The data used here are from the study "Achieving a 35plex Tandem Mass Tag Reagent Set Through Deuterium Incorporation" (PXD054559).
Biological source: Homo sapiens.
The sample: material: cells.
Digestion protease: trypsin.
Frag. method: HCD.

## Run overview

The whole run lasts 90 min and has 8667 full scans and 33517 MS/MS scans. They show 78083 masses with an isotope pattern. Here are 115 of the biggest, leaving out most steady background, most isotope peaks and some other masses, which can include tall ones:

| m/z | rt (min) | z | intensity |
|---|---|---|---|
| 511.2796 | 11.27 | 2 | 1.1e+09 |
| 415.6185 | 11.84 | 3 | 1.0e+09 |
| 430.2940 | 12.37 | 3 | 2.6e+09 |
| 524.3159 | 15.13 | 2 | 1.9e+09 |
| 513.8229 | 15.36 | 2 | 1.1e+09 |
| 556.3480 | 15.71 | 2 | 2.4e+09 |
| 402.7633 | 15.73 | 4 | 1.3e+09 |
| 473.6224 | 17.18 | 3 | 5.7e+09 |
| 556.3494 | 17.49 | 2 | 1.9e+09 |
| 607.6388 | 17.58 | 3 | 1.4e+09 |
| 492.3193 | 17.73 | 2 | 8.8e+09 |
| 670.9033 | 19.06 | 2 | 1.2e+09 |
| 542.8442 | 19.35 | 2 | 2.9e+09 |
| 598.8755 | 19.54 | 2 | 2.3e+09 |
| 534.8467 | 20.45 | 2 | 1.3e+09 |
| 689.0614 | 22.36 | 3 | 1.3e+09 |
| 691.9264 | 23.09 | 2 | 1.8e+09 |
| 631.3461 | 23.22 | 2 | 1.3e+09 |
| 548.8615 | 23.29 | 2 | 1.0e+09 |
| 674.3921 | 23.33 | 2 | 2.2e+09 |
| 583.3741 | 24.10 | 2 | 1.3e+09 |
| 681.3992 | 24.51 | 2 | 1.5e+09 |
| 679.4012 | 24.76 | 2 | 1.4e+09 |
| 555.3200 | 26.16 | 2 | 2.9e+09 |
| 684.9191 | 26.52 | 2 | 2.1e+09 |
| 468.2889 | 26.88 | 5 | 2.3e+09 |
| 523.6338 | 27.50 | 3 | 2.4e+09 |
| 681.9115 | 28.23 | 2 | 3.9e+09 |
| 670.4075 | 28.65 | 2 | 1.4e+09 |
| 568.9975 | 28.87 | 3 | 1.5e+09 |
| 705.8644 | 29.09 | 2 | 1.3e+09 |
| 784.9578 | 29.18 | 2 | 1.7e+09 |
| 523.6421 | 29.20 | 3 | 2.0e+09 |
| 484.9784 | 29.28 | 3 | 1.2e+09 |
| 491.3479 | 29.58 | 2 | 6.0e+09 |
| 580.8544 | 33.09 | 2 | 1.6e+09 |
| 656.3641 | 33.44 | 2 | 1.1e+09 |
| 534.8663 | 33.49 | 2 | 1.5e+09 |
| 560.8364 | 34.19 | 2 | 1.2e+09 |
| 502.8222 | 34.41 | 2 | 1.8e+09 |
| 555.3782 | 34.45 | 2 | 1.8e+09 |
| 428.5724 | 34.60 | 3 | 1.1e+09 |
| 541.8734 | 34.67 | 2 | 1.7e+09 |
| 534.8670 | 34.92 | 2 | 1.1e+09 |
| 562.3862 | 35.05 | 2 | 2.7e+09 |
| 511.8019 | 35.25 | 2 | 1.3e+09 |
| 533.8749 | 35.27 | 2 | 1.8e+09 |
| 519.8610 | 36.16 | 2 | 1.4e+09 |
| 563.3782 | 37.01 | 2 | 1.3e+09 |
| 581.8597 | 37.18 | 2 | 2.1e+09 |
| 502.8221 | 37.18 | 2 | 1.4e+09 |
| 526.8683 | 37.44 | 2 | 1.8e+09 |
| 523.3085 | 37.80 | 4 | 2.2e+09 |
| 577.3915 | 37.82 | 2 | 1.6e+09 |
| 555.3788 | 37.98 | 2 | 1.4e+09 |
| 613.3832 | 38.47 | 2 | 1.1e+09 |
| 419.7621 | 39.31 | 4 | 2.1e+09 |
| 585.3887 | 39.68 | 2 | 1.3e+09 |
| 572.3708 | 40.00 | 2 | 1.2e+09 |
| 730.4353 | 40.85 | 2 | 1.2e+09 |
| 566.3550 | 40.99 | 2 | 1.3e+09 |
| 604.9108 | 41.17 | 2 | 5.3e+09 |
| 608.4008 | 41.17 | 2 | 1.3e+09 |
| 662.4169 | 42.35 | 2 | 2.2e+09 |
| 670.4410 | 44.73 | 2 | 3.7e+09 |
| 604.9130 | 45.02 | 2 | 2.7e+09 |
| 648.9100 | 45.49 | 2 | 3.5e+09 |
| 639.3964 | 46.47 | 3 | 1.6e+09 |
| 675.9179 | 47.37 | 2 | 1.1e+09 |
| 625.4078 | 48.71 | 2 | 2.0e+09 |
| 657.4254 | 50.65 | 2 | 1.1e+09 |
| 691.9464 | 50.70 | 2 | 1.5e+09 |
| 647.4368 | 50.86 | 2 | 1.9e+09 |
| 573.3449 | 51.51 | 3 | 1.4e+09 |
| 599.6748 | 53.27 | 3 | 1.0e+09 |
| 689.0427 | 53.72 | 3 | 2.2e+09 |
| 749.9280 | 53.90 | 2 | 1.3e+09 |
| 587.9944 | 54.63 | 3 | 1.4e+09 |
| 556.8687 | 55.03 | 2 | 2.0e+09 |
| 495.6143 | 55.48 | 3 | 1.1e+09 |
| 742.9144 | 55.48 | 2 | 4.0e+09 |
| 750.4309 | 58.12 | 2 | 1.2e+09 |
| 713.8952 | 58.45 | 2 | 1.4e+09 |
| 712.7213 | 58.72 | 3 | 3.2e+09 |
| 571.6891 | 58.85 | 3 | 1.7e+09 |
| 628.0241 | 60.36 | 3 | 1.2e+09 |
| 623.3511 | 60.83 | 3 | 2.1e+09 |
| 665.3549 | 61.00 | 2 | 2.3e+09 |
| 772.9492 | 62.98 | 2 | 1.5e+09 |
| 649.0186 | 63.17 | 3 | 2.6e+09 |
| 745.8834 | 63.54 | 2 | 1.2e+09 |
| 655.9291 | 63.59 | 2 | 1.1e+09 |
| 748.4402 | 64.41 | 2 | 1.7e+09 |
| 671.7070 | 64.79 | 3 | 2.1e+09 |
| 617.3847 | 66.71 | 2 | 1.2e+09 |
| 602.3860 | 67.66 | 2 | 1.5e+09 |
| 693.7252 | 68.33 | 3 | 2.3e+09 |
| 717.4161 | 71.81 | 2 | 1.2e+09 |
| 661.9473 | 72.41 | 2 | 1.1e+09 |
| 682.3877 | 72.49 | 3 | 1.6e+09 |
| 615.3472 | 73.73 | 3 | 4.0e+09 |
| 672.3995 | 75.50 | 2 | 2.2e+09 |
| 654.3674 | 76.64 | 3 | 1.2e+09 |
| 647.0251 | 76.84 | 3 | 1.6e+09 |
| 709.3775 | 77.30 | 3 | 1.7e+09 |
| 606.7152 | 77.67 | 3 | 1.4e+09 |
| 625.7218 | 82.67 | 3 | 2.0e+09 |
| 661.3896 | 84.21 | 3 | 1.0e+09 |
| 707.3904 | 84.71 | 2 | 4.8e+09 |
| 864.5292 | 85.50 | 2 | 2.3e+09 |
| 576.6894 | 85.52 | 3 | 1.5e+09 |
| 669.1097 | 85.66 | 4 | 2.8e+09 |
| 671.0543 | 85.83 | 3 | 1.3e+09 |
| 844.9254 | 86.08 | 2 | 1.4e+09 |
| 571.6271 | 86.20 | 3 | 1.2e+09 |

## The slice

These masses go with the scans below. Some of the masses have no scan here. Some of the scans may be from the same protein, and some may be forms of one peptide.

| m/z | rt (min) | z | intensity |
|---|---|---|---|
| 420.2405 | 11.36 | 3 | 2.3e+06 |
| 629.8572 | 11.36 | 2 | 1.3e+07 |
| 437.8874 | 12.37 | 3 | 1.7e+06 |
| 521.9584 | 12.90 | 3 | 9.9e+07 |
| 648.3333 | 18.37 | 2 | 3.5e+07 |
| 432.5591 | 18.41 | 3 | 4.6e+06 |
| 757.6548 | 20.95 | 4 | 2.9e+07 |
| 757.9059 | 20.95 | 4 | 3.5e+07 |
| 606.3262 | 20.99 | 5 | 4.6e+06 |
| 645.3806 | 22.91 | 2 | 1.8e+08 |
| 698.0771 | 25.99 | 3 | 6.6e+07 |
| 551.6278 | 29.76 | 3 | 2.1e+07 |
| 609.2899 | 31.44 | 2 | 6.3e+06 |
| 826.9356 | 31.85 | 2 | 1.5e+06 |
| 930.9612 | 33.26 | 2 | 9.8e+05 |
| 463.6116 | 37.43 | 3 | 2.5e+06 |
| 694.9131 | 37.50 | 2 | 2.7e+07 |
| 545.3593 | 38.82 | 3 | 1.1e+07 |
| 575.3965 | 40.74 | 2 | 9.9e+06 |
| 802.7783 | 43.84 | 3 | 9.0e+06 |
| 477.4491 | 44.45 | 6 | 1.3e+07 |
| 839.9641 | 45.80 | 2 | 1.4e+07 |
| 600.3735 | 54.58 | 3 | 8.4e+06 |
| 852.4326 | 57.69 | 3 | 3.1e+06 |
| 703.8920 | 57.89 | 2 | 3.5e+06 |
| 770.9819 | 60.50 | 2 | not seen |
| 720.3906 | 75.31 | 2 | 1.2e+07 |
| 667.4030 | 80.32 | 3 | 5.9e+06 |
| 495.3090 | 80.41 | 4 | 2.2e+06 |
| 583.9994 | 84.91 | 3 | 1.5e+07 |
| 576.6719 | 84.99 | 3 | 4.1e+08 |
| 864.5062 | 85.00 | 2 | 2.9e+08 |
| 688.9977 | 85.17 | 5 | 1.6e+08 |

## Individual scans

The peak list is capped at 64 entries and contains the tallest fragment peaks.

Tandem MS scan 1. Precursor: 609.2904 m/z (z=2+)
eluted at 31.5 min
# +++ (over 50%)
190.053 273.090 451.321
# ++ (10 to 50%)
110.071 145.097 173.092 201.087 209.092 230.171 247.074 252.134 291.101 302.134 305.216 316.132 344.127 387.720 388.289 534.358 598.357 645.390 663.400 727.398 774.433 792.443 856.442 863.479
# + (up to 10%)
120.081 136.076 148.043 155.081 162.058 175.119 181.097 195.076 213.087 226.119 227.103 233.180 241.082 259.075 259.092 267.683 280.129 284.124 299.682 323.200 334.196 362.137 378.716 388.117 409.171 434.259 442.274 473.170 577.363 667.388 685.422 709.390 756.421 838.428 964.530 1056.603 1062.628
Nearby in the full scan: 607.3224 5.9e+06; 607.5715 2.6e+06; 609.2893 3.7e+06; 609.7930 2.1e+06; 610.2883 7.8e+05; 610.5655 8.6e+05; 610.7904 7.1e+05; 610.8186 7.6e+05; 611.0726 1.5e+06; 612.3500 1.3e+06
Rank 1: [Acetyl]-M[Oxidation]TAEEM[Oxidation]K[TMTpro] [very strong]
Protein: Peptidyl-prolyl cis-trans isomerase FKBP4 (FKBP4, Q02790)
Peaks accounted for:
  145.097 int. TA-CO
  155.081 int. TA-H2O
  162.058 a1
  173.092 int. TA
  190.053 b1
  201.087 int. AE
  227.103 b2-CH4SO
  241.082 int. EE-H2O
  259.092 int. EE
  273.090 b2-H2O
  284.124 int. TAE-H2O
  291.101 b2
  302.134 int. TAE
  305.216 whole tag
  344.127 b3-H2O
  362.137 b3
  451.321 y1
  473.170 b4-H2O
  534.358 y2-CH4SO
  598.357 y2
  663.400 y3-CH4SO
  709.390 y3-H2O
  727.398 y3
  792.443 y4-CH4SO
  838.428 y4-H2O
  856.442 y4
  863.479 y5-CH4SO
  964.530 y6-CH4SO

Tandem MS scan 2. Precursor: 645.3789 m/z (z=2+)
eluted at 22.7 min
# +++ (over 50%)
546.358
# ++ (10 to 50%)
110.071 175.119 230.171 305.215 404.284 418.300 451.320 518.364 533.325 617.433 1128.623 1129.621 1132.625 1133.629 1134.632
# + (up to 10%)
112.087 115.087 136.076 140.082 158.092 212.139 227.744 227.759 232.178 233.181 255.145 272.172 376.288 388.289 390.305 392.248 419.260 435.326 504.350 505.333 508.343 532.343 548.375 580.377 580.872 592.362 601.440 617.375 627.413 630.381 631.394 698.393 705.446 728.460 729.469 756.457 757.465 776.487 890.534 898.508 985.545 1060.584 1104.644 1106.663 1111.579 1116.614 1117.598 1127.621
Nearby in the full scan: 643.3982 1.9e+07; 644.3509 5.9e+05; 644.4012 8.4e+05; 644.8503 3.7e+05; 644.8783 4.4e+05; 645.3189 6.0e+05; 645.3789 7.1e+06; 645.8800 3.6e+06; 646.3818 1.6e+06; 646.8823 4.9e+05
Rank 1: [TMTpro]-SSILAGGQPR [strong]
Protein: Guanine nucleotide-binding protein subunit beta-like protein 1 (GNB1L, Q9BYB4)
Peaks accounted for:
  112.087 immonium R-NH3
  158.092 y1-NH3
  175.119 y1
  255.145 y2-NH3
  272.172 y2
  305.215 whole tag
  392.248 b1
  592.362 b3
  698.393 y7
  705.446 b4
  776.487 b5
  890.534 b7
  898.508 y9

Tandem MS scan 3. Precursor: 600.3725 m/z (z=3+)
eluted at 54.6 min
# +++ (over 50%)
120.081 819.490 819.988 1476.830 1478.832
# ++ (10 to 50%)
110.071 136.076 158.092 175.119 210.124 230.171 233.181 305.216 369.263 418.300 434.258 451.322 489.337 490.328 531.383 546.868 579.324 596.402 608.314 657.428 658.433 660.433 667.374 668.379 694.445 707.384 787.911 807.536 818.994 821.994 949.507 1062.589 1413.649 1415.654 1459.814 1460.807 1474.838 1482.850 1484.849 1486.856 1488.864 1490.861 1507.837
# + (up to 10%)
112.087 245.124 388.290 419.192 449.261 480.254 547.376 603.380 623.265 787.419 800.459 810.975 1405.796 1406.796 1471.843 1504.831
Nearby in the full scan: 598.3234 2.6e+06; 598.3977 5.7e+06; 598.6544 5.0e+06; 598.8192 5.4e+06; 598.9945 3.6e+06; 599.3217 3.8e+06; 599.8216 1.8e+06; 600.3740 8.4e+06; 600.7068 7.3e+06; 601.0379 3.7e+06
Rank 1: [TMTpro]-K[TMTpro]IEIVQFASR [very strong]
Protein: Mediator of RNA polymerase II transcription subunit 14 (MED14, O60244)
Peaks accounted for:
  112.087 immonium R-NH3
  120.081 immonium F
  158.092 y1-NH3
  175.119 y1
  245.124 y2-NH3
  305.216 whole tag
  369.263 b1++
  480.254 y4
  490.328 b3++
  546.868 b4++
  596.402 b5++
  608.314 y5
  660.433 b6++
  707.384 y6
  949.507 y8
  1062.589 y9

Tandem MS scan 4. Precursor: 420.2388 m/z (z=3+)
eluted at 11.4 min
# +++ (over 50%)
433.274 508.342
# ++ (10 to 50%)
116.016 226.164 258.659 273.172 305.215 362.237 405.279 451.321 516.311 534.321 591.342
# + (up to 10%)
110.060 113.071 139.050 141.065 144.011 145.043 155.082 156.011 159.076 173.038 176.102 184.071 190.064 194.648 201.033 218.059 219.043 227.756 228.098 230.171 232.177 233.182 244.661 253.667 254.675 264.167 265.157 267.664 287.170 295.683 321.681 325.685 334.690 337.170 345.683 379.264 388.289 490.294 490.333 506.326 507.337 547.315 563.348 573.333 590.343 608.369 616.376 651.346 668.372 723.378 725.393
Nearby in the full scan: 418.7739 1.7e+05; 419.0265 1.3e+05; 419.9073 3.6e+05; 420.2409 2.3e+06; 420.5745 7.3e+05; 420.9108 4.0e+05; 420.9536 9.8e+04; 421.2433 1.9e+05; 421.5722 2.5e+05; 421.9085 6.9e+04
Rank 1: [TMTpro]-GATGC[Carbamidomethyl]GK[TMTpro] [strong]
Protein: ATP-dependent RNA helicase A (DHX9, Q08211)
Peaks accounted for:
  141.065 int. TG-H2O
  159.076 int. TG
  190.064 int. GC[Carbamidomethyl]-CO
  218.059 int. GC[Carbamidomethyl]
  226.164 y1++
  254.675 y2++
  305.215 whole tag
  334.690 y3++
  362.237 b1
  405.279 a2
  433.274 b2
  451.321 y1
  490.333 y2-H2O
  506.326 a3
  508.342 y2
  516.311 b3-H2O
  534.321 b3
  563.348 a4
  573.333 b4-H2O
  591.342 b4
  651.346 y3-NH3
  668.372 y3
  725.393 y4

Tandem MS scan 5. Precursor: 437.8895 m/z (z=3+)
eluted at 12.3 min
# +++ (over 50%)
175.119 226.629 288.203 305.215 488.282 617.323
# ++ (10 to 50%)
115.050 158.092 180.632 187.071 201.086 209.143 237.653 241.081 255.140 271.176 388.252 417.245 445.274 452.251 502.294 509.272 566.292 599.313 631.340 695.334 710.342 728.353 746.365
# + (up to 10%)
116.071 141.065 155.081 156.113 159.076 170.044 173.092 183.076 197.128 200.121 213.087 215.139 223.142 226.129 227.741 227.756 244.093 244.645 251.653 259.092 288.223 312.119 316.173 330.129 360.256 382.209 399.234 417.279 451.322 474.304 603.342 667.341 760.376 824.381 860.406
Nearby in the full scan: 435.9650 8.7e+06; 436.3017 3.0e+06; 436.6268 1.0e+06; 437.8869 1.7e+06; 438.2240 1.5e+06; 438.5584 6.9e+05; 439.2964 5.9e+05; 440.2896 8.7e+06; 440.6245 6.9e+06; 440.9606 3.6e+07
Rank 1: [TMTpro]-M[Oxidation]GGEEAEIR [very strong]
Protein: ATP-dependent RNA helicase A (DHX9, Q08211)
Peaks accounted for:
  115.050 int. GG
  158.092 y1-NH3
  159.076 int. GE-CO
  173.092 int. EA-CO
  175.119 y1
  183.076 int. EA-H2O
  187.071 int. GE
  200.121 y3-H2O++
  201.086 int. EA
  241.081 int. EE-H2O
  244.093 int. GGE
  244.645 y4++
  259.092 int. EE
  271.176 y2-NH3
  288.203 y2
  305.215 whole tag
  312.119 int. EEA-H2O
  330.129 int. EEA
  399.234 y3-H2O
  417.245 y3
  445.274 b2-CH4SO
  452.251 b1
  488.282 y4
  502.294 b3-CH4SO
  509.272 b2
  566.292 b3
  599.313 y5-H2O
  617.323 y5
  631.340 b4-CH4SO
  667.341 a4
  695.334 b4
  728.353 y6-H2O
  746.365 y6
  760.376 b5-CH4SO
  824.381 b5
  860.406 y8

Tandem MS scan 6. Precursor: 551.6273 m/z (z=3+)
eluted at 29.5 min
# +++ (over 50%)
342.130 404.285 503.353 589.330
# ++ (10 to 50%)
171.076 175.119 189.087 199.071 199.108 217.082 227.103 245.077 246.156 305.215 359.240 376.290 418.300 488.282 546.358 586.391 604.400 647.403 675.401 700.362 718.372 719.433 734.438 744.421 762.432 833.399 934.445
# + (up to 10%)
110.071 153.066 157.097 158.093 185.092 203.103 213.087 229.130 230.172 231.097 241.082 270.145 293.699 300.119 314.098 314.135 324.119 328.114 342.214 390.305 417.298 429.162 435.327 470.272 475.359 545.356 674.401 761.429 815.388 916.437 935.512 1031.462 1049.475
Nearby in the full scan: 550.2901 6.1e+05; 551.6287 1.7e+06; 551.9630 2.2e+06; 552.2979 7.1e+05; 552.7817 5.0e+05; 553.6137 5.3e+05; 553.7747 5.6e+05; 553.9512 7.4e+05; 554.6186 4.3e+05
Rank 1: [TMTpro]-VVTDTDETELAR [very strong]
Protein: Eukaryotic translation initiation factor 2 subunit 1 (EIF2S1, P05198)
Peaks accounted for:
  158.093 y1-NH3
  175.119 y1
  189.087 int. TD-CO
  199.071 int. TD-H2O
  203.103 int. ET-CO
  213.087 int. ET-H2O
  217.082 int. TD
  229.130 y2-NH3
  231.097 int. ET
  245.077 int. DE
  246.156 y2
  305.215 whole tag
  342.214 y3-NH3
  359.240 y3
  376.290 a1
  404.285 b1
  470.272 y4-H2O
  475.359 a2
  488.282 y4
  503.353 b2
  586.391 b3-H2O
  589.330 y5
  604.400 b3
  700.362 y6-H2O
  718.372 y6
  719.433 b4
  815.388 y7-H2O
  833.399 y7
  916.437 y8-H2O
  934.445 y8
  935.512 b6
  1031.462 y9-H2O
  1049.475 y9

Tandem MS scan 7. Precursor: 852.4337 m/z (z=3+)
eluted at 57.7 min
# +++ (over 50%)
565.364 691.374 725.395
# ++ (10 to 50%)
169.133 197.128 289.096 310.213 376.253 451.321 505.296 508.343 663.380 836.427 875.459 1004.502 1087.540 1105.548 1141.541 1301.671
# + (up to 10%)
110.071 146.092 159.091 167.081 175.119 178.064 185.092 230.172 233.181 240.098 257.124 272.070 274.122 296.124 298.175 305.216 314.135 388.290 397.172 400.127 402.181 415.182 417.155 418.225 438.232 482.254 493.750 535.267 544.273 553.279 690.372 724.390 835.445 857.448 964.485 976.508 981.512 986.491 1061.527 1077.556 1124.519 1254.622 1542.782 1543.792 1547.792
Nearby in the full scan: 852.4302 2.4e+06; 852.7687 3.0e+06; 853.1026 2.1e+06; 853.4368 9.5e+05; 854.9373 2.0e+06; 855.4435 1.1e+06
Rank 1: [TMTpro]-AEWPSETPVLC[Carbamidomethyl]QQC[Carbamidomethyl]GGK[TMTpro] [very strong]
Protein: (E3-independent) E2 ubiquitin-conjugating enzyme (UBE2O, Q9C0C9)
Peaks accounted for:
  159.091 immonium W
  167.081 int. PS-H2O
  169.133 int. PV-CO
  185.092 int. PS
  197.128 int. PV
  257.124 int. QQ
  274.122 int. LC[Carbamidomethyl]
  289.096 int. C[Carbamidomethyl]Q
  296.124 int. PSE-H2O
  298.175 int. TPV
  305.216 whole tag
  310.213 int. PVL
  314.135 int. PSE
  376.253 b1
  402.181 int. LC[Carbamidomethyl]Q
  415.182 int. PSET
  417.155 int. C[Carbamidomethyl]QQ
  451.321 y1
  505.296 b2
  508.343 y2
  565.364 y3
  663.380 a3
  691.374 b3
  725.395 y4
  836.427 y5-NH3
  857.448 b5-H2O
  875.459 b5
  964.485 y6-NH3
  976.508 a6
  981.512 y6
  986.491 b6-H2O
  1004.502 b6
  1077.556 a7
  1087.540 b7-H2O
  1105.548 b7
  1124.519 y7-NH3
  1141.541 y7
  1254.622 y8
  1301.671 b9

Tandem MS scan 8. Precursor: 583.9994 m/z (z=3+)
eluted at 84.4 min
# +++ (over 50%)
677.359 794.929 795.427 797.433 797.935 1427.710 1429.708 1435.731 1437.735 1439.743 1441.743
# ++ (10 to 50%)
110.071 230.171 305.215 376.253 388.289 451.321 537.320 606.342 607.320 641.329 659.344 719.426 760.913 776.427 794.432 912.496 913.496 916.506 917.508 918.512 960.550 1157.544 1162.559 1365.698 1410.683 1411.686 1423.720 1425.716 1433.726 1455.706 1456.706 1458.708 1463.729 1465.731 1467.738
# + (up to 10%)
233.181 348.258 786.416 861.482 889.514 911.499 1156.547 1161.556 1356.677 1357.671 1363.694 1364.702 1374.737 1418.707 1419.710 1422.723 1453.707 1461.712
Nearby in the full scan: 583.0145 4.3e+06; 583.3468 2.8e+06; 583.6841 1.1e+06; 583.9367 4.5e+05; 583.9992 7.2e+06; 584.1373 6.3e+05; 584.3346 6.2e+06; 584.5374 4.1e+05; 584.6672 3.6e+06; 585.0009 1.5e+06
Rank 1: unidentified

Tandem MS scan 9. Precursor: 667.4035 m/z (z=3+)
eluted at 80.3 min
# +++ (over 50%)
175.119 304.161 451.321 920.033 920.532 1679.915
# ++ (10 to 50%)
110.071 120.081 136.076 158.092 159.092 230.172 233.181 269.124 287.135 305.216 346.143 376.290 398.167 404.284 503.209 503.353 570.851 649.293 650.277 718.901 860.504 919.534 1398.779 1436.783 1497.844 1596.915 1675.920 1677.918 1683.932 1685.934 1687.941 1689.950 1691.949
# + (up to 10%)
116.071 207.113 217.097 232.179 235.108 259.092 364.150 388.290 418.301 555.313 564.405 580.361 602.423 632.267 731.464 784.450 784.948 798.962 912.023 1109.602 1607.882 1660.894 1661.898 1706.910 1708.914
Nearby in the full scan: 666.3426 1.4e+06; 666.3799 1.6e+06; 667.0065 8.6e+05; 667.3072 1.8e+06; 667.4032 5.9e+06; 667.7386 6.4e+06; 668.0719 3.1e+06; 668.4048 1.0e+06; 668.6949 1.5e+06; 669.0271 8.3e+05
Rank 1: [TMTpro]-VVVEEVQVVELK[TMTpro] plus a sodium ion in place of a proton (+21.982 Da), site not determined [strong]
Protein: (E3-independent) E2 ubiquitin-conjugating enzyme (UBE2O, Q9C0C9)
Peaks accounted for:
  305.216 whole tag
  376.290 a1
  404.284 b1
  451.321 y1
  503.353 b2
  564.405 y2
  570.851 y7++
  602.423 b3
  731.464 b4
  798.962 y11++
  860.504 b5
  1398.779 y9
  1436.783 b10
  1497.844 y10
  1596.915 y11

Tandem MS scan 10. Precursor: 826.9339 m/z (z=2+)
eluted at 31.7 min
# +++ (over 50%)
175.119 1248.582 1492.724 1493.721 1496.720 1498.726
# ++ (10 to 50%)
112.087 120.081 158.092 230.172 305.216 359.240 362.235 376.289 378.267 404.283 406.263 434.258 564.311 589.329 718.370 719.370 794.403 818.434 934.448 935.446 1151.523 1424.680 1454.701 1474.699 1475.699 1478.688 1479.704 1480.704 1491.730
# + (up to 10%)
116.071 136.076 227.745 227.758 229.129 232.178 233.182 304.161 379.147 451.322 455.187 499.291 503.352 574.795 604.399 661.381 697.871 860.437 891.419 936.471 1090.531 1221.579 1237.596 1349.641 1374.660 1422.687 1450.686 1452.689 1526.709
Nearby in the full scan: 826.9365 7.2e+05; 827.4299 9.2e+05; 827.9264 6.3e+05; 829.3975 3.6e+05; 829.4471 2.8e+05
The same neutral mass as scan 6, at another charge, but 2 min later. Recurring here: that scan's b1, b2, b3, y1, y3, y5, y6 and y8.
Rank 1: [TMTpro]-VVTDTDETELAR [very strong]
Protein: Eukaryotic translation initiation factor 2 subunit 1 (EIF2S1, P05198)
Peaks accounted for:
  112.087 immonium R-NH3
  158.092 y1-NH3
  175.119 y1
  229.129 y2-NH3
  305.216 whole tag
  359.240 y3
  376.289 a1
  404.283 b1
  503.352 b2
  589.329 y5
  604.399 b3
  718.370 y6
  934.448 y8

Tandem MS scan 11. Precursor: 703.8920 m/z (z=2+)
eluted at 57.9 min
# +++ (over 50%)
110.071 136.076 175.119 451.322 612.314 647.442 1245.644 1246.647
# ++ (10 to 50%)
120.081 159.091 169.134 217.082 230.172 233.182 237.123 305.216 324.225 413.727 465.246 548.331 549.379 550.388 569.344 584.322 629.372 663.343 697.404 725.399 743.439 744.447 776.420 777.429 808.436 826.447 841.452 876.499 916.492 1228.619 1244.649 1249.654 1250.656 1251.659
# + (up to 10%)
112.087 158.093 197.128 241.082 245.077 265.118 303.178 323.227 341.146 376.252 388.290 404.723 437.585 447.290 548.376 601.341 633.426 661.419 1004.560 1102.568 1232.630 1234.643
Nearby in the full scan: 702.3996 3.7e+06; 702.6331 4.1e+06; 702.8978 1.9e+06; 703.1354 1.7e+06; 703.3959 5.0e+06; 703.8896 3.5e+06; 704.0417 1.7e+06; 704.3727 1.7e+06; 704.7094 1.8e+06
Rank 1: [TMTpro]-WGDLVQVER isolated at M+1 [weak]
Protein: Mediator of RNA polymerase II transcription subunit 14 (MED14, O60244), if the peptide is right
Peaks accounted for:
  112.087 immonium R-NH3
  158.093 y1-NH3
  159.091 immonium W
  175.119 y1
  305.216 whole tag
  663.343 b3
  743.439 y6
  744.447 y6 isotope
  776.420 b4
  777.429 b4 isotope
  841.452 y7-NH3

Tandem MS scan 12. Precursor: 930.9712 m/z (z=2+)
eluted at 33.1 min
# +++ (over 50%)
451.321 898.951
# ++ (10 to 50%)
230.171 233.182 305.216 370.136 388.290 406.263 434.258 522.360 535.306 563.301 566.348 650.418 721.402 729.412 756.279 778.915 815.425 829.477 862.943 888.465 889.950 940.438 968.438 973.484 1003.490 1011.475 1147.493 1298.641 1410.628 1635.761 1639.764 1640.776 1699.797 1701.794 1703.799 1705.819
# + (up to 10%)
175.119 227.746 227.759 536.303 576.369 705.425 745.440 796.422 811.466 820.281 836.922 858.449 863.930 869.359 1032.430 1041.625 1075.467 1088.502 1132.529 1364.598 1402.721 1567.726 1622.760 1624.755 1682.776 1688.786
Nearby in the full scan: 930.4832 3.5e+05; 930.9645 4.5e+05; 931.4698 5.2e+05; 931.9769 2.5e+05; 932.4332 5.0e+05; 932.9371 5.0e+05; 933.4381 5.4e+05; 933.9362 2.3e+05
Rank 1: [TMTpro]-EEPLDDEYDK[TMTpro] [very strong]
Protein: Zinc finger MYM-type protein 4 (ZMYM4, Q5VZL5)
Peaks accounted for:
  305.216 whole tag
  406.263 a1
  434.258 b1
  451.321 y1
  535.306 a2
  563.301 b2
  566.348 y2
  729.412 y3
  858.449 y4
  888.465 b5
  973.484 y5
  1003.490 b6
  1088.502 y6
  1132.529 b7
  1298.641 y8
  1410.628 b9

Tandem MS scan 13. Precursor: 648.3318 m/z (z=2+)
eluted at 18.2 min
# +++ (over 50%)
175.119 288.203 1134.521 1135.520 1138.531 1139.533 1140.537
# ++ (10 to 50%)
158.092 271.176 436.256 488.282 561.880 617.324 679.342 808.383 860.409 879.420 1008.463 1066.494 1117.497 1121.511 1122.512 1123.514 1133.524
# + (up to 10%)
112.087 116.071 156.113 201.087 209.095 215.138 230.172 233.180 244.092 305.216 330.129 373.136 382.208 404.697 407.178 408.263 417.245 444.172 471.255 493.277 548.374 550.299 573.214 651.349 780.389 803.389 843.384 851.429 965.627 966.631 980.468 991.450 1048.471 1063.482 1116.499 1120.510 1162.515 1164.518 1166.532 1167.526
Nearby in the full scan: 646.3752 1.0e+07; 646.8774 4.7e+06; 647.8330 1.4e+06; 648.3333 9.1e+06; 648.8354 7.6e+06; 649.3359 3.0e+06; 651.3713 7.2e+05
Relative to scan 5, the neutral mass is about 16.00 Da lighter. Shared peaks include scan 5's y1, y2, y3, y4, y5 and y8. Shifted by that mass: that scan's b1 to 436.256, b2 to 493.277, b3 to 550.299, b4 to 679.342, b5 to 808.383.
Rank 1: [TMTpro]-MGGEEAEIR [very strong]
Protein: ATP-dependent RNA helicase A (DHX9, Q08211)
Peaks accounted for:
  112.087 immonium R-NH3
  158.092 y1-NH3
  175.119 y1
  244.092 int. GGE
  271.176 y2-NH3
  288.203 y2
  305.216 whole tag
  330.129 int. EEA
  373.136 int. GGEE
  408.263 a1
  417.245 y3
  436.256 b1
  471.255 y4-NH3
  488.282 y4
  493.277 b2
  550.299 b3
  617.324 y5
  651.349 a4
  679.342 b4
  780.389 a5
  803.389 y7
  808.383 b5
  843.384 y8-NH3
  851.429 a6
  860.409 y8
  879.420 b6
  980.468 a7
  1008.463 b7

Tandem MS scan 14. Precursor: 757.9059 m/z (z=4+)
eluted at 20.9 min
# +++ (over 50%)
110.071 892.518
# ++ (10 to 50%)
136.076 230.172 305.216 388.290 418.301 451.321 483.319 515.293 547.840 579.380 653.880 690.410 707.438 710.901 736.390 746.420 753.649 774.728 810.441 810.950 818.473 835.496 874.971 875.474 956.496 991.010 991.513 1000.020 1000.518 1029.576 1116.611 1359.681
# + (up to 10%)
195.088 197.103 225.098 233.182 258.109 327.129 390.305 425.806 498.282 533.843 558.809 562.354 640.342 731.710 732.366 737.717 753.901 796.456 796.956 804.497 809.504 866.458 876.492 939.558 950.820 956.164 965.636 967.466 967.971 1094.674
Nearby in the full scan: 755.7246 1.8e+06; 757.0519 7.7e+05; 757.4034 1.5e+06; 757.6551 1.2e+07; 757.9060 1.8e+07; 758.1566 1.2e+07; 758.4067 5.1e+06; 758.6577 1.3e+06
Rank 1: [TMTpro]-IK[TMTpro]DEPDNAQEYSHGQQQK[TMTpro] isolated at M+1 [very strong]
Protein: Zinc finger MYM-type protein 4 (ZMYM4, Q5VZL5)
Peaks accounted for:
  110.071 immonium H
  136.076 immonium Y
  195.088 int. HG
  197.103 int. SH-CO
  225.098 int. SH
  258.109 int. QE
  305.216 whole tag
  327.129 int. PDN
  390.305 a1
  418.301 b1
  425.806 b2++
  451.321 y1
  483.319 b3++
  515.293 y6++
  547.840 b4++
  558.809 y7++
  562.354 y2-NH3
  579.380 y2
  640.342 y8++
  653.880 b6++
  690.410 y3-NH3
  707.438 y3
  710.901 b7++
  731.710 b14+++
  746.420 b8++
  818.473 y4-NH3
  835.496 y4
  866.458 b10-NH3++
  874.971 b10++
  875.474 b10++ isotope
  892.518 y5
  956.496 b11++
  965.636 b3
  967.466 y14++
  967.971 y14++ isotope
  991.010 b12-H2O++
  991.513 b12-NH3++
  1000.020 b12++
  1000.518 b12++ isotope
  1029.576 y6
  1094.674 b4
  1116.611 y7

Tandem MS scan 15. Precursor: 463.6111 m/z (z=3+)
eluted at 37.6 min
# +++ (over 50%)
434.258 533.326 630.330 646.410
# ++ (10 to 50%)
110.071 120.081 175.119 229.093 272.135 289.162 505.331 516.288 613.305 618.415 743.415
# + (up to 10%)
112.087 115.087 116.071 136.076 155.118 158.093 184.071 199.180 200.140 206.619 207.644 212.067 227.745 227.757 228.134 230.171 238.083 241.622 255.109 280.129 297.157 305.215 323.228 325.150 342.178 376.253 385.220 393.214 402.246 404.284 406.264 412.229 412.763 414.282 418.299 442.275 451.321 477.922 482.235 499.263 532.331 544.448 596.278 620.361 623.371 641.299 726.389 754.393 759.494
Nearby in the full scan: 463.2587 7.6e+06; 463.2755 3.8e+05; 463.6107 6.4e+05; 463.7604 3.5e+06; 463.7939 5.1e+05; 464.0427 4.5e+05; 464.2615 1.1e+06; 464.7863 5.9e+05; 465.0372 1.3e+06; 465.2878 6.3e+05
Rank 1: [TMTpro]-EVLINNINR [very strong]
Protein: Eukaryotic translation initiation factor 2 subunit 1 (EIF2S1, P05198)
Peaks accounted for:
  112.087 immonium R-NH3
  158.093 y1-NH3
  175.119 y1
  200.140 int. IN-CO
  228.134 int. IN
  229.093 int. NN
  272.135 y2-NH3
  289.162 y2
  305.215 whole tag
  342.178 int. INN
  385.220 y3-NH3
  402.246 y3
  406.264 a1
  434.258 b1
  499.263 y4-NH3
  505.331 a2
  516.288 y4
  533.326 b2
  613.305 y5-NH3
  618.415 a3
  630.330 y5
  646.410 b3
  726.389 y6-NH3
  743.415 y6
  759.494 b4

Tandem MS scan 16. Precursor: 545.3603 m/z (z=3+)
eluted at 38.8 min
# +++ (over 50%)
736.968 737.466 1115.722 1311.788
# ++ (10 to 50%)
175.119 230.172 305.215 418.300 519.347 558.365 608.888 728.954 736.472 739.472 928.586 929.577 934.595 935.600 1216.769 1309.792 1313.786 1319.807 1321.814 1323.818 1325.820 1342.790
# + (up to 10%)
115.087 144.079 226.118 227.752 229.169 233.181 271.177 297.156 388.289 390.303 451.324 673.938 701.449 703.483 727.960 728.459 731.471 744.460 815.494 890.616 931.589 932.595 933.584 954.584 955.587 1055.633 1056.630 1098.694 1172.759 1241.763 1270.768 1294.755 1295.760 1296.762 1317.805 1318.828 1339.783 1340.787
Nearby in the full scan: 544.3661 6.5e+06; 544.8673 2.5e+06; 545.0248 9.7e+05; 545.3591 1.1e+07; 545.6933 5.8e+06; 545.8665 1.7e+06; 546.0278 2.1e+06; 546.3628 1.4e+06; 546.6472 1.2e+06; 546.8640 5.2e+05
Rank 1: [TMTpro]-LTPQAVK[TMTpro]IR [very strong]
Protein: Eukaryotic translation initiation factor 2 subunit 1 (EIF2S1, P05198)
Peaks accounted for:
  175.119 y1
  271.177 y2-NH3
  297.156 int. PQA
  305.215 whole tag
  390.303 a1
  418.300 b1
  519.347 b2
  558.365 y7++
  608.888 y8++
  673.938 b7++
  703.483 y3-NH3
  731.471 int. QAVK[TMTpro]
  744.460 b4
  815.494 b5
  890.616 y5
  1098.694 y7-NH3
  1115.722 y7
  1216.769 y8

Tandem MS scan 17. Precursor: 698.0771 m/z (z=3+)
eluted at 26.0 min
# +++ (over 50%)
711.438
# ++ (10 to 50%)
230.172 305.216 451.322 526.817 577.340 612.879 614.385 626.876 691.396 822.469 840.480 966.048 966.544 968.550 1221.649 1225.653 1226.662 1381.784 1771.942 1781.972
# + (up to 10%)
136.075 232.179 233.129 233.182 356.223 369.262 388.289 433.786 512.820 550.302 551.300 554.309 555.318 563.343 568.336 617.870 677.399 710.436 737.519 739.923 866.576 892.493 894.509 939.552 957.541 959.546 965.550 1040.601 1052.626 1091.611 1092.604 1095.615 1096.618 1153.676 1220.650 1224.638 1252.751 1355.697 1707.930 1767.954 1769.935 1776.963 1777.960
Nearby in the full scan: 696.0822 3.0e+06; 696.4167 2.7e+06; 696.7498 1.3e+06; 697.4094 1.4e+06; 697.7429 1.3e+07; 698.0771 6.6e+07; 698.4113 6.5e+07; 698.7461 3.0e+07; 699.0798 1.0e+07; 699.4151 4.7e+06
Rank 1: [TMTpro]-K[TMTpro]EGETVEPYK[TMTpro] [very strong]
Protein: ATP-dependent RNA helicase A (DHX9, Q08211)
Peaks accounted for:
  136.075 immonium Y
  305.216 whole tag
  356.223 y3++
  369.262 b1++
  433.786 b2++
  451.322 y1
  526.817 b4++
  568.336 b5-H2O++
  577.340 b5++
  614.385 y2
  617.870 b6-H2O++
  626.876 b6++
  691.396 b7++
  711.438 y3
  737.519 b1
  739.923 b8++
  822.469 y4-H2O
  840.480 y4
  939.552 y5
  1040.601 y6
  1052.626 b4
  1153.676 b5
  1226.662 y8
  1252.751 b6
  1355.697 y9
  1381.784 b7

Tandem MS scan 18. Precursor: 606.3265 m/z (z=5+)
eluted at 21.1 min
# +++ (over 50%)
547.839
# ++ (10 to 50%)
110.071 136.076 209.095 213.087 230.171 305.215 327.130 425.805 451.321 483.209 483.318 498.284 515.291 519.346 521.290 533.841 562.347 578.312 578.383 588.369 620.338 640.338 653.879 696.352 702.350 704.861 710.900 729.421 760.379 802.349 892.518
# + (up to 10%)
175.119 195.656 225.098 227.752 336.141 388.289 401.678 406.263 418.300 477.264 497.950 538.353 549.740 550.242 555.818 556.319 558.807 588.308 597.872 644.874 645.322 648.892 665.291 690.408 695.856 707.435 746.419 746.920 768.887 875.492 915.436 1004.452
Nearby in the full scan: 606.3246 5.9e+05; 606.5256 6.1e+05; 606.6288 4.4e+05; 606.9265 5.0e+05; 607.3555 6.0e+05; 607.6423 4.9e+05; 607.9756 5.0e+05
Rank 1: [TMTpro]-IK[TMTpro]DEPDNAQEYSHGQQQK[TMTpro] [very strong]
Protein: Zinc finger MYM-type protein 4 (ZMYM4, Q5VZL5)
Peaks accounted for:
  110.071 immonium H
  136.076 immonium Y
  213.087 int. PD
  225.098 int. SH
  305.215 whole tag
  327.130 int. PDN
  418.300 b1
  425.805 b2++
  451.321 y1
  483.318 b3++
  515.291 y6++
  547.839 b4++
  558.807 y7++
  562.347 y2-NH3
  640.338 y8++
  644.874 b6-H2O++
  645.322 y14+++
  653.879 b6++
  690.408 y3-NH3
  695.856 y9-H2O++
  696.352 y9-NH3++
  704.861 y9++
  707.435 y3
  710.900 b7++
  746.419 b8++
  746.920 b8++ isotope
  760.379 y10-NH3++
  768.887 y10++
  875.492 y5-NH3
  892.518 y5

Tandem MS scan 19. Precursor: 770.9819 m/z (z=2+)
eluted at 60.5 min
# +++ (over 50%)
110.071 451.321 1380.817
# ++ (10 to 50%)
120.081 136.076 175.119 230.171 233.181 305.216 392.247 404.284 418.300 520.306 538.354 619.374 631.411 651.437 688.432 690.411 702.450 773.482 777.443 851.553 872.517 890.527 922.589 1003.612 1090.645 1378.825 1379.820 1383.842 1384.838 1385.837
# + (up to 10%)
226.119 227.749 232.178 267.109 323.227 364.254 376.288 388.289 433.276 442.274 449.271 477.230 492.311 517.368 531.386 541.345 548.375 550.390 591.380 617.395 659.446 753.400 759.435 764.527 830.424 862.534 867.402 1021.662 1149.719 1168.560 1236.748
Rank 1: [TMTpro]-SGAVASLLSK[TMTpro] [very strong]
Protein: CXXC-type zinc finger protein 5 (CXXC5, Q7LFL8)
Peaks accounted for:
  305.216 whole tag
  364.254 a1
  392.247 b1
  449.271 b2
  451.321 y1
  492.311 a3
  520.306 b3
  538.354 y2
  591.380 a4
  619.374 b4
  651.437 y3
  690.411 b5
  759.435 b6-H2O
  764.527 y4
  777.443 b6
  851.553 y5
  862.534 a7
  872.517 b7-H2O
  890.527 b7
  922.589 y6
  1003.612 b8
  1021.662 y7
  1090.645 b9
  1149.719 y9

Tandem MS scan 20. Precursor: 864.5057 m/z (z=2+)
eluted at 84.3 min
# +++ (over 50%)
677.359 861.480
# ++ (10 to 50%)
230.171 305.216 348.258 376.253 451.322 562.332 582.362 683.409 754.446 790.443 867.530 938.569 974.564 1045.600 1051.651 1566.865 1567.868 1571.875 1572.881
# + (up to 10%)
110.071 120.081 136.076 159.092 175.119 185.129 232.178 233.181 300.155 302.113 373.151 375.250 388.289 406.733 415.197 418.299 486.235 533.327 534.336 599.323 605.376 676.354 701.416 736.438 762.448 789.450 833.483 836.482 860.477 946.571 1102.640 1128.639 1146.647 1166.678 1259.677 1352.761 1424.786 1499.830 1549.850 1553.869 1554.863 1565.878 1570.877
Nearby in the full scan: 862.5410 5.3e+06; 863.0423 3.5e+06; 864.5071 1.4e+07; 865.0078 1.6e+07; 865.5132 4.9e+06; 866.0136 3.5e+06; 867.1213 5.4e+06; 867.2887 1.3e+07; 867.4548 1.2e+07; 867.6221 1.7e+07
Rank 1: [TMTpro]-AWDIAIATMK[TMTpro] [very strong]
Protein: Peptidyl-prolyl cis-trans isomerase FKBP4 (FKBP4, Q02790)
Peaks accounted for:
  159.092 immonium W
  185.129 int. IA
  300.155 int. DIA
  302.113 int. WD
  305.216 whole tag
  348.258 a1
  376.253 b1
  415.197 int. WDI
  451.322 y1
  486.235 int. WDIA
  534.336 a2
  562.332 b2
  582.362 y2
  677.359 b3
  683.409 y3
  736.438 y4-H2O
  754.446 y4
  762.448 a4
  790.443 b4
  833.483 a5
  861.480 b5
  867.530 y5
  938.569 y6
  946.571 a6
  974.564 b6
  1045.600 b7
  1051.651 y7
  1128.639 b8-H2O
  1146.647 b8
  1166.678 y8
  1259.677 b9-H2O
  1352.761 y9

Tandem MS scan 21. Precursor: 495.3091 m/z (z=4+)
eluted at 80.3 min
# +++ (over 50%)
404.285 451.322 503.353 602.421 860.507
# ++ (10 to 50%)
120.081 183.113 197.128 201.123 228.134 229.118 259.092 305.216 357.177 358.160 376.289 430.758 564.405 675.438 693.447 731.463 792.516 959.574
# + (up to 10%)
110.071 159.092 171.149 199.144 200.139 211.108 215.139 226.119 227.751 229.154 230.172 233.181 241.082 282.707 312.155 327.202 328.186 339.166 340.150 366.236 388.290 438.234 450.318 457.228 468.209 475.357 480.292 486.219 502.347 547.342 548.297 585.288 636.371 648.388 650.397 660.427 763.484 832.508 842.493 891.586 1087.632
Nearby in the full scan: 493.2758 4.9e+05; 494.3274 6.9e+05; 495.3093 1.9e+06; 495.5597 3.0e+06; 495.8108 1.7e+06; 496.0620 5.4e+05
Against scan 9, the neutral mass is about 21.98 Da lighter. Shared peaks include that scan's b1, b2, b3, b4, b5, y1 and y2.
Rank 1: [TMTpro]-VVVEEVQVVELK[TMTpro] [very strong]
Protein: (E3-independent) E2 ubiquitin-conjugating enzyme (UBE2O, Q9C0C9)
Peaks accounted for:
  171.149 int. VV-CO
  199.144 int. VV
  200.139 int. VQ-CO
  201.123 int. VE-CO
  211.108 int. VE-H2O
  228.134 int. VQ
  229.118 int. VE
  241.082 int. EE-H2O
  259.092 int. EE
  282.707 y2++
  305.216 whole tag
  327.202 int. VQV
  328.186 int. VVE
  339.166 int. EVQ-H2O
  340.150 int. VEE-H2O
  357.177 int. EVQ
  358.160 int. VEE
  376.289 a1
  404.285 b1
  451.322 y1
  457.228 int. VVEE
  475.357 a2
  486.219 int. EEVQ
  503.353 b2
  564.405 y2
  602.421 b3
  675.438 y3-H2O
  693.447 y3
  731.463 b4
  792.516 y4
  832.508 a5
  842.493 b5-H2O
  860.507 b5
  891.586 y5
  959.574 b6
  1087.632 b7

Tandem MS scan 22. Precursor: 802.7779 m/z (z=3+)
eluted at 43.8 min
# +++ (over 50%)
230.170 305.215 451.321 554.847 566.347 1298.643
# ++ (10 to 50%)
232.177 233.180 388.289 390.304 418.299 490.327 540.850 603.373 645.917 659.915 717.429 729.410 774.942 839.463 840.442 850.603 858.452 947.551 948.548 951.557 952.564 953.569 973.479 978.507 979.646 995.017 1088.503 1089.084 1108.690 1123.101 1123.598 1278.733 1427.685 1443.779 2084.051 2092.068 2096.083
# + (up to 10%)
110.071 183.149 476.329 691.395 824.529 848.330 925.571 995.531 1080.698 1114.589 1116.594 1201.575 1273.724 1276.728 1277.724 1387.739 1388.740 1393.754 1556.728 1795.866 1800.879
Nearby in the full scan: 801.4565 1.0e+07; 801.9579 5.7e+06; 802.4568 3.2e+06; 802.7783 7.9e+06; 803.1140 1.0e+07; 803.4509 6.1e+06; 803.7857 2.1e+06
Relative to scan 12, the neutral mass is about 545.38 Da heavier. Shared peaks include that scan's y1, y2, y3, y4, y5, y6 and y8. Shifted by that mass: scan 12's b1 to 979.646 (b3 here), b2 to 1108.690 (b4 here).
Rank 1: [TMTpro]-IK[TMTpro]EEPLDDEYDK[TMTpro] [very strong]
Protein: Zinc finger MYM-type protein 4 (ZMYM4, Q5VZL5)
Peaks accounted for:
  305.215 whole tag
  390.304 a1
  418.299 b1
  451.321 y1
  490.327 b3++
  554.847 b4++
  566.347 y2
  603.373 b5++
  659.915 b6++
  691.395 int. K[TMTpro]EE
  717.429 b7++
  729.410 y3
  774.942 b8++
  839.463 b9++
  840.442 y4-H2O
  850.603 b2
  858.452 y4
  973.479 y5
  978.507 b11++
  979.646 b3
  995.017 y11++
  1088.503 y6
  1108.690 b4
  1298.643 y8
  1427.685 y9
  1556.728 y10

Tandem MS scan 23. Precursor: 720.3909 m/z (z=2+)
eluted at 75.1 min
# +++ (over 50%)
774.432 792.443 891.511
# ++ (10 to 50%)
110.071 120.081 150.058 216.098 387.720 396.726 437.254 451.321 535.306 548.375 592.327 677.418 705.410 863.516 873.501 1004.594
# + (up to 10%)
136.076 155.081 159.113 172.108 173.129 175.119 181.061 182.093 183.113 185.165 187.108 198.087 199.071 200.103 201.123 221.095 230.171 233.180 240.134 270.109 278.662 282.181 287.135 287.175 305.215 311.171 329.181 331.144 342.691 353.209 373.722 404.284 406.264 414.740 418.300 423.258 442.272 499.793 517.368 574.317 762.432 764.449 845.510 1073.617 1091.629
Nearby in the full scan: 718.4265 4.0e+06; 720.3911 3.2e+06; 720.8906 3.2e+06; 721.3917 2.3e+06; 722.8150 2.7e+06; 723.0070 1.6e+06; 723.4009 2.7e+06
Rank 1: [TMTpro]-TEGLSVLSQAM [very strong]
Protein: Eukaryotic translation initiation factor 2 subunit 1 (EIF2S1, P05198)
Peaks accounted for:
  150.058 y1
  159.113 int. SV-CO
  172.108 int. QA-CO
  173.129 int. LS-CO
  183.113 int. LS-H2O
  187.108 int. SV
  198.087 int. SQ-H2O
  200.103 int. QA
  201.123 int. LS
  216.098 int. SQ
  221.095 y2
  287.135 int. SQA
  305.215 whole tag
  311.171 int. LSQ-H2O
  329.181 int. LSQ
  331.144 y3-H2O
  406.264 b1
  535.306 b2
  574.317 b3-H2O
  592.327 b3
  677.418 a4
  705.410 b4
  764.449 a5
  774.432 b5-H2O
  792.443 b5
  863.516 a6
  873.501 b6-H2O
  891.511 b6
  1004.594 b7
  1073.617 b8-H2O
  1091.629 b8

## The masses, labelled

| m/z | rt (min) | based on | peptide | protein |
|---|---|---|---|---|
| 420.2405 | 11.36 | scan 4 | [TMTpro]-GATGC[Carbamidomethyl]GK[TMTpro] | DHX9 |
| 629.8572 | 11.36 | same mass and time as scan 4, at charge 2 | [TMTpro]-GATGC[Carbamidomethyl]GK[TMTpro] | DHX9 |
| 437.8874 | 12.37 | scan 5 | [TMTpro]-M[Oxidation]GGEEAEIR | DHX9 |
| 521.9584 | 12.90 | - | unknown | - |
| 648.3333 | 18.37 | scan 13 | [TMTpro]-MGGEEAEIR | DHX9 |
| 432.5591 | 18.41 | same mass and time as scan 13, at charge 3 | [TMTpro]-MGGEEAEIR | DHX9 |
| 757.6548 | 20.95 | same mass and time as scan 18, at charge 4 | [TMTpro]-IK[TMTpro]DEPDNAQEYSHGQQQK[TMTpro] | ZMYM4 |
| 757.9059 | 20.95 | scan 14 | [TMTpro]-IK[TMTpro]DEPDNAQEYSHGQQQK[TMTpro] isolated at M+1 | ZMYM4 |
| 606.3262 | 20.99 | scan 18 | [TMTpro]-IK[TMTpro]DEPDNAQEYSHGQQQK[TMTpro] | ZMYM4 |
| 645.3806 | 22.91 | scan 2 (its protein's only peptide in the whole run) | [TMTpro]-SSILAGGQPR | GNB1L (rests on one peptide) |
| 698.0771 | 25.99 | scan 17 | [TMTpro]-K[TMTpro]EGETVEPYK[TMTpro] | DHX9 |
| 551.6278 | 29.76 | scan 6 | [TMTpro]-VVTDTDETELAR | EIF2S1 |
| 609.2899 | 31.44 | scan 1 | [Acetyl]-M[Oxidation]TAEEM[Oxidation]K[TMTpro] | FKBP4 |
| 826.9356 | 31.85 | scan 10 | [TMTpro]-VVTDTDETELAR | EIF2S1 |
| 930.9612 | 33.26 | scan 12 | [TMTpro]-EEPLDDEYDK[TMTpro] | ZMYM4 |
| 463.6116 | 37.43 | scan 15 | [TMTpro]-EVLINNINR | EIF2S1 |
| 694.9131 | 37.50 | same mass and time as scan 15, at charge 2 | [TMTpro]-EVLINNINR | EIF2S1 |
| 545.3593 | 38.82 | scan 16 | [TMTpro]-LTPQAVK[TMTpro]IR | EIF2S1 |
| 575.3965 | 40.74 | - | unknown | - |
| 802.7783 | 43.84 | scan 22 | [TMTpro]-IK[TMTpro]EEPLDDEYDK[TMTpro] | ZMYM4 |
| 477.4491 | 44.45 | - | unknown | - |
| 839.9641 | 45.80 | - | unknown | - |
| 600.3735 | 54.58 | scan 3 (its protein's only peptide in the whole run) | [TMTpro]-K[TMTpro]IEIVQFASR | MED14 (rests on one peptide) |
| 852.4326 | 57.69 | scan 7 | [TMTpro]-AEWPSETPVLC[Carbamidomethyl]QQC[Carbamidomethyl]GGK[TMTpro] | UBE2O |
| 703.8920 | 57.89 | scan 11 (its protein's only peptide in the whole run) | [TMTpro]-WGDLVQVER isolated at M+1 (only a guess) | MED14, if the peptide is right (rests on one peptide) |
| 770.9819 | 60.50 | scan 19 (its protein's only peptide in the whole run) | [TMTpro]-SGAVASLLSK[TMTpro] | CXXC5 (rests on one peptide) |
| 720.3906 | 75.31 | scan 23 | [TMTpro]-TEGLSVLSQAM | EIF2S1 |
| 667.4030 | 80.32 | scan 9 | [TMTpro]-VVVEEVQVVELK[TMTpro] with a sodium ion in place of a proton (+21.982 Da); the site is not settled | UBE2O |
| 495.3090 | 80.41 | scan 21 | [TMTpro]-VVVEEVQVVELK[TMTpro] | UBE2O |
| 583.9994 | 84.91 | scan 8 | unknown | - |
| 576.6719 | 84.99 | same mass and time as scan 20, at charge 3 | [TMTpro]-AWDIAIATMK[TMTpro] | FKBP4 |
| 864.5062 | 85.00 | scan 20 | [TMTpro]-AWDIAIATMK[TMTpro] | FKBP4 |
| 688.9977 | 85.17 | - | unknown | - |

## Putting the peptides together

- Scans 1 and 20: 2 peptides of Peptidyl-prolyl cis-trans isomerase FKBP4 (FKBP4, Q02790). These scans cover residues 1-7 and 89-98 of its 459 residues.
- Scans 4, 5, 13 and 17: 3 peptides of ATP-dependent RNA helicase A (DHX9, Q08211). These scans cover residues 266-275, 411-417 and 930-938 of its 1270 residues.
- Scans 6, 10, 15, 16 and 23: 4 peptides of Eukaryotic translation initiation factor 2 subunit 1 (EIF2S1, P05198). These scans cover residues 174-182, 184-192, 245-255 and 277-288 of its 315 residues.
- Scans 7, 9 and 21: 2 peptides of (E3-independent) E2 ubiquitin-conjugating enzyme (UBE2O, Q9C0C9). These scans cover residues 294-305 and 900-916 of its 1292 residues.
- Scans 12, 14, 18 and 22: 3 peptides of Zinc finger MYM-type protein 4 (ZMYM4, Q5VZL5). These scans cover residues 249-260 and 272-289 of its 1548 residues.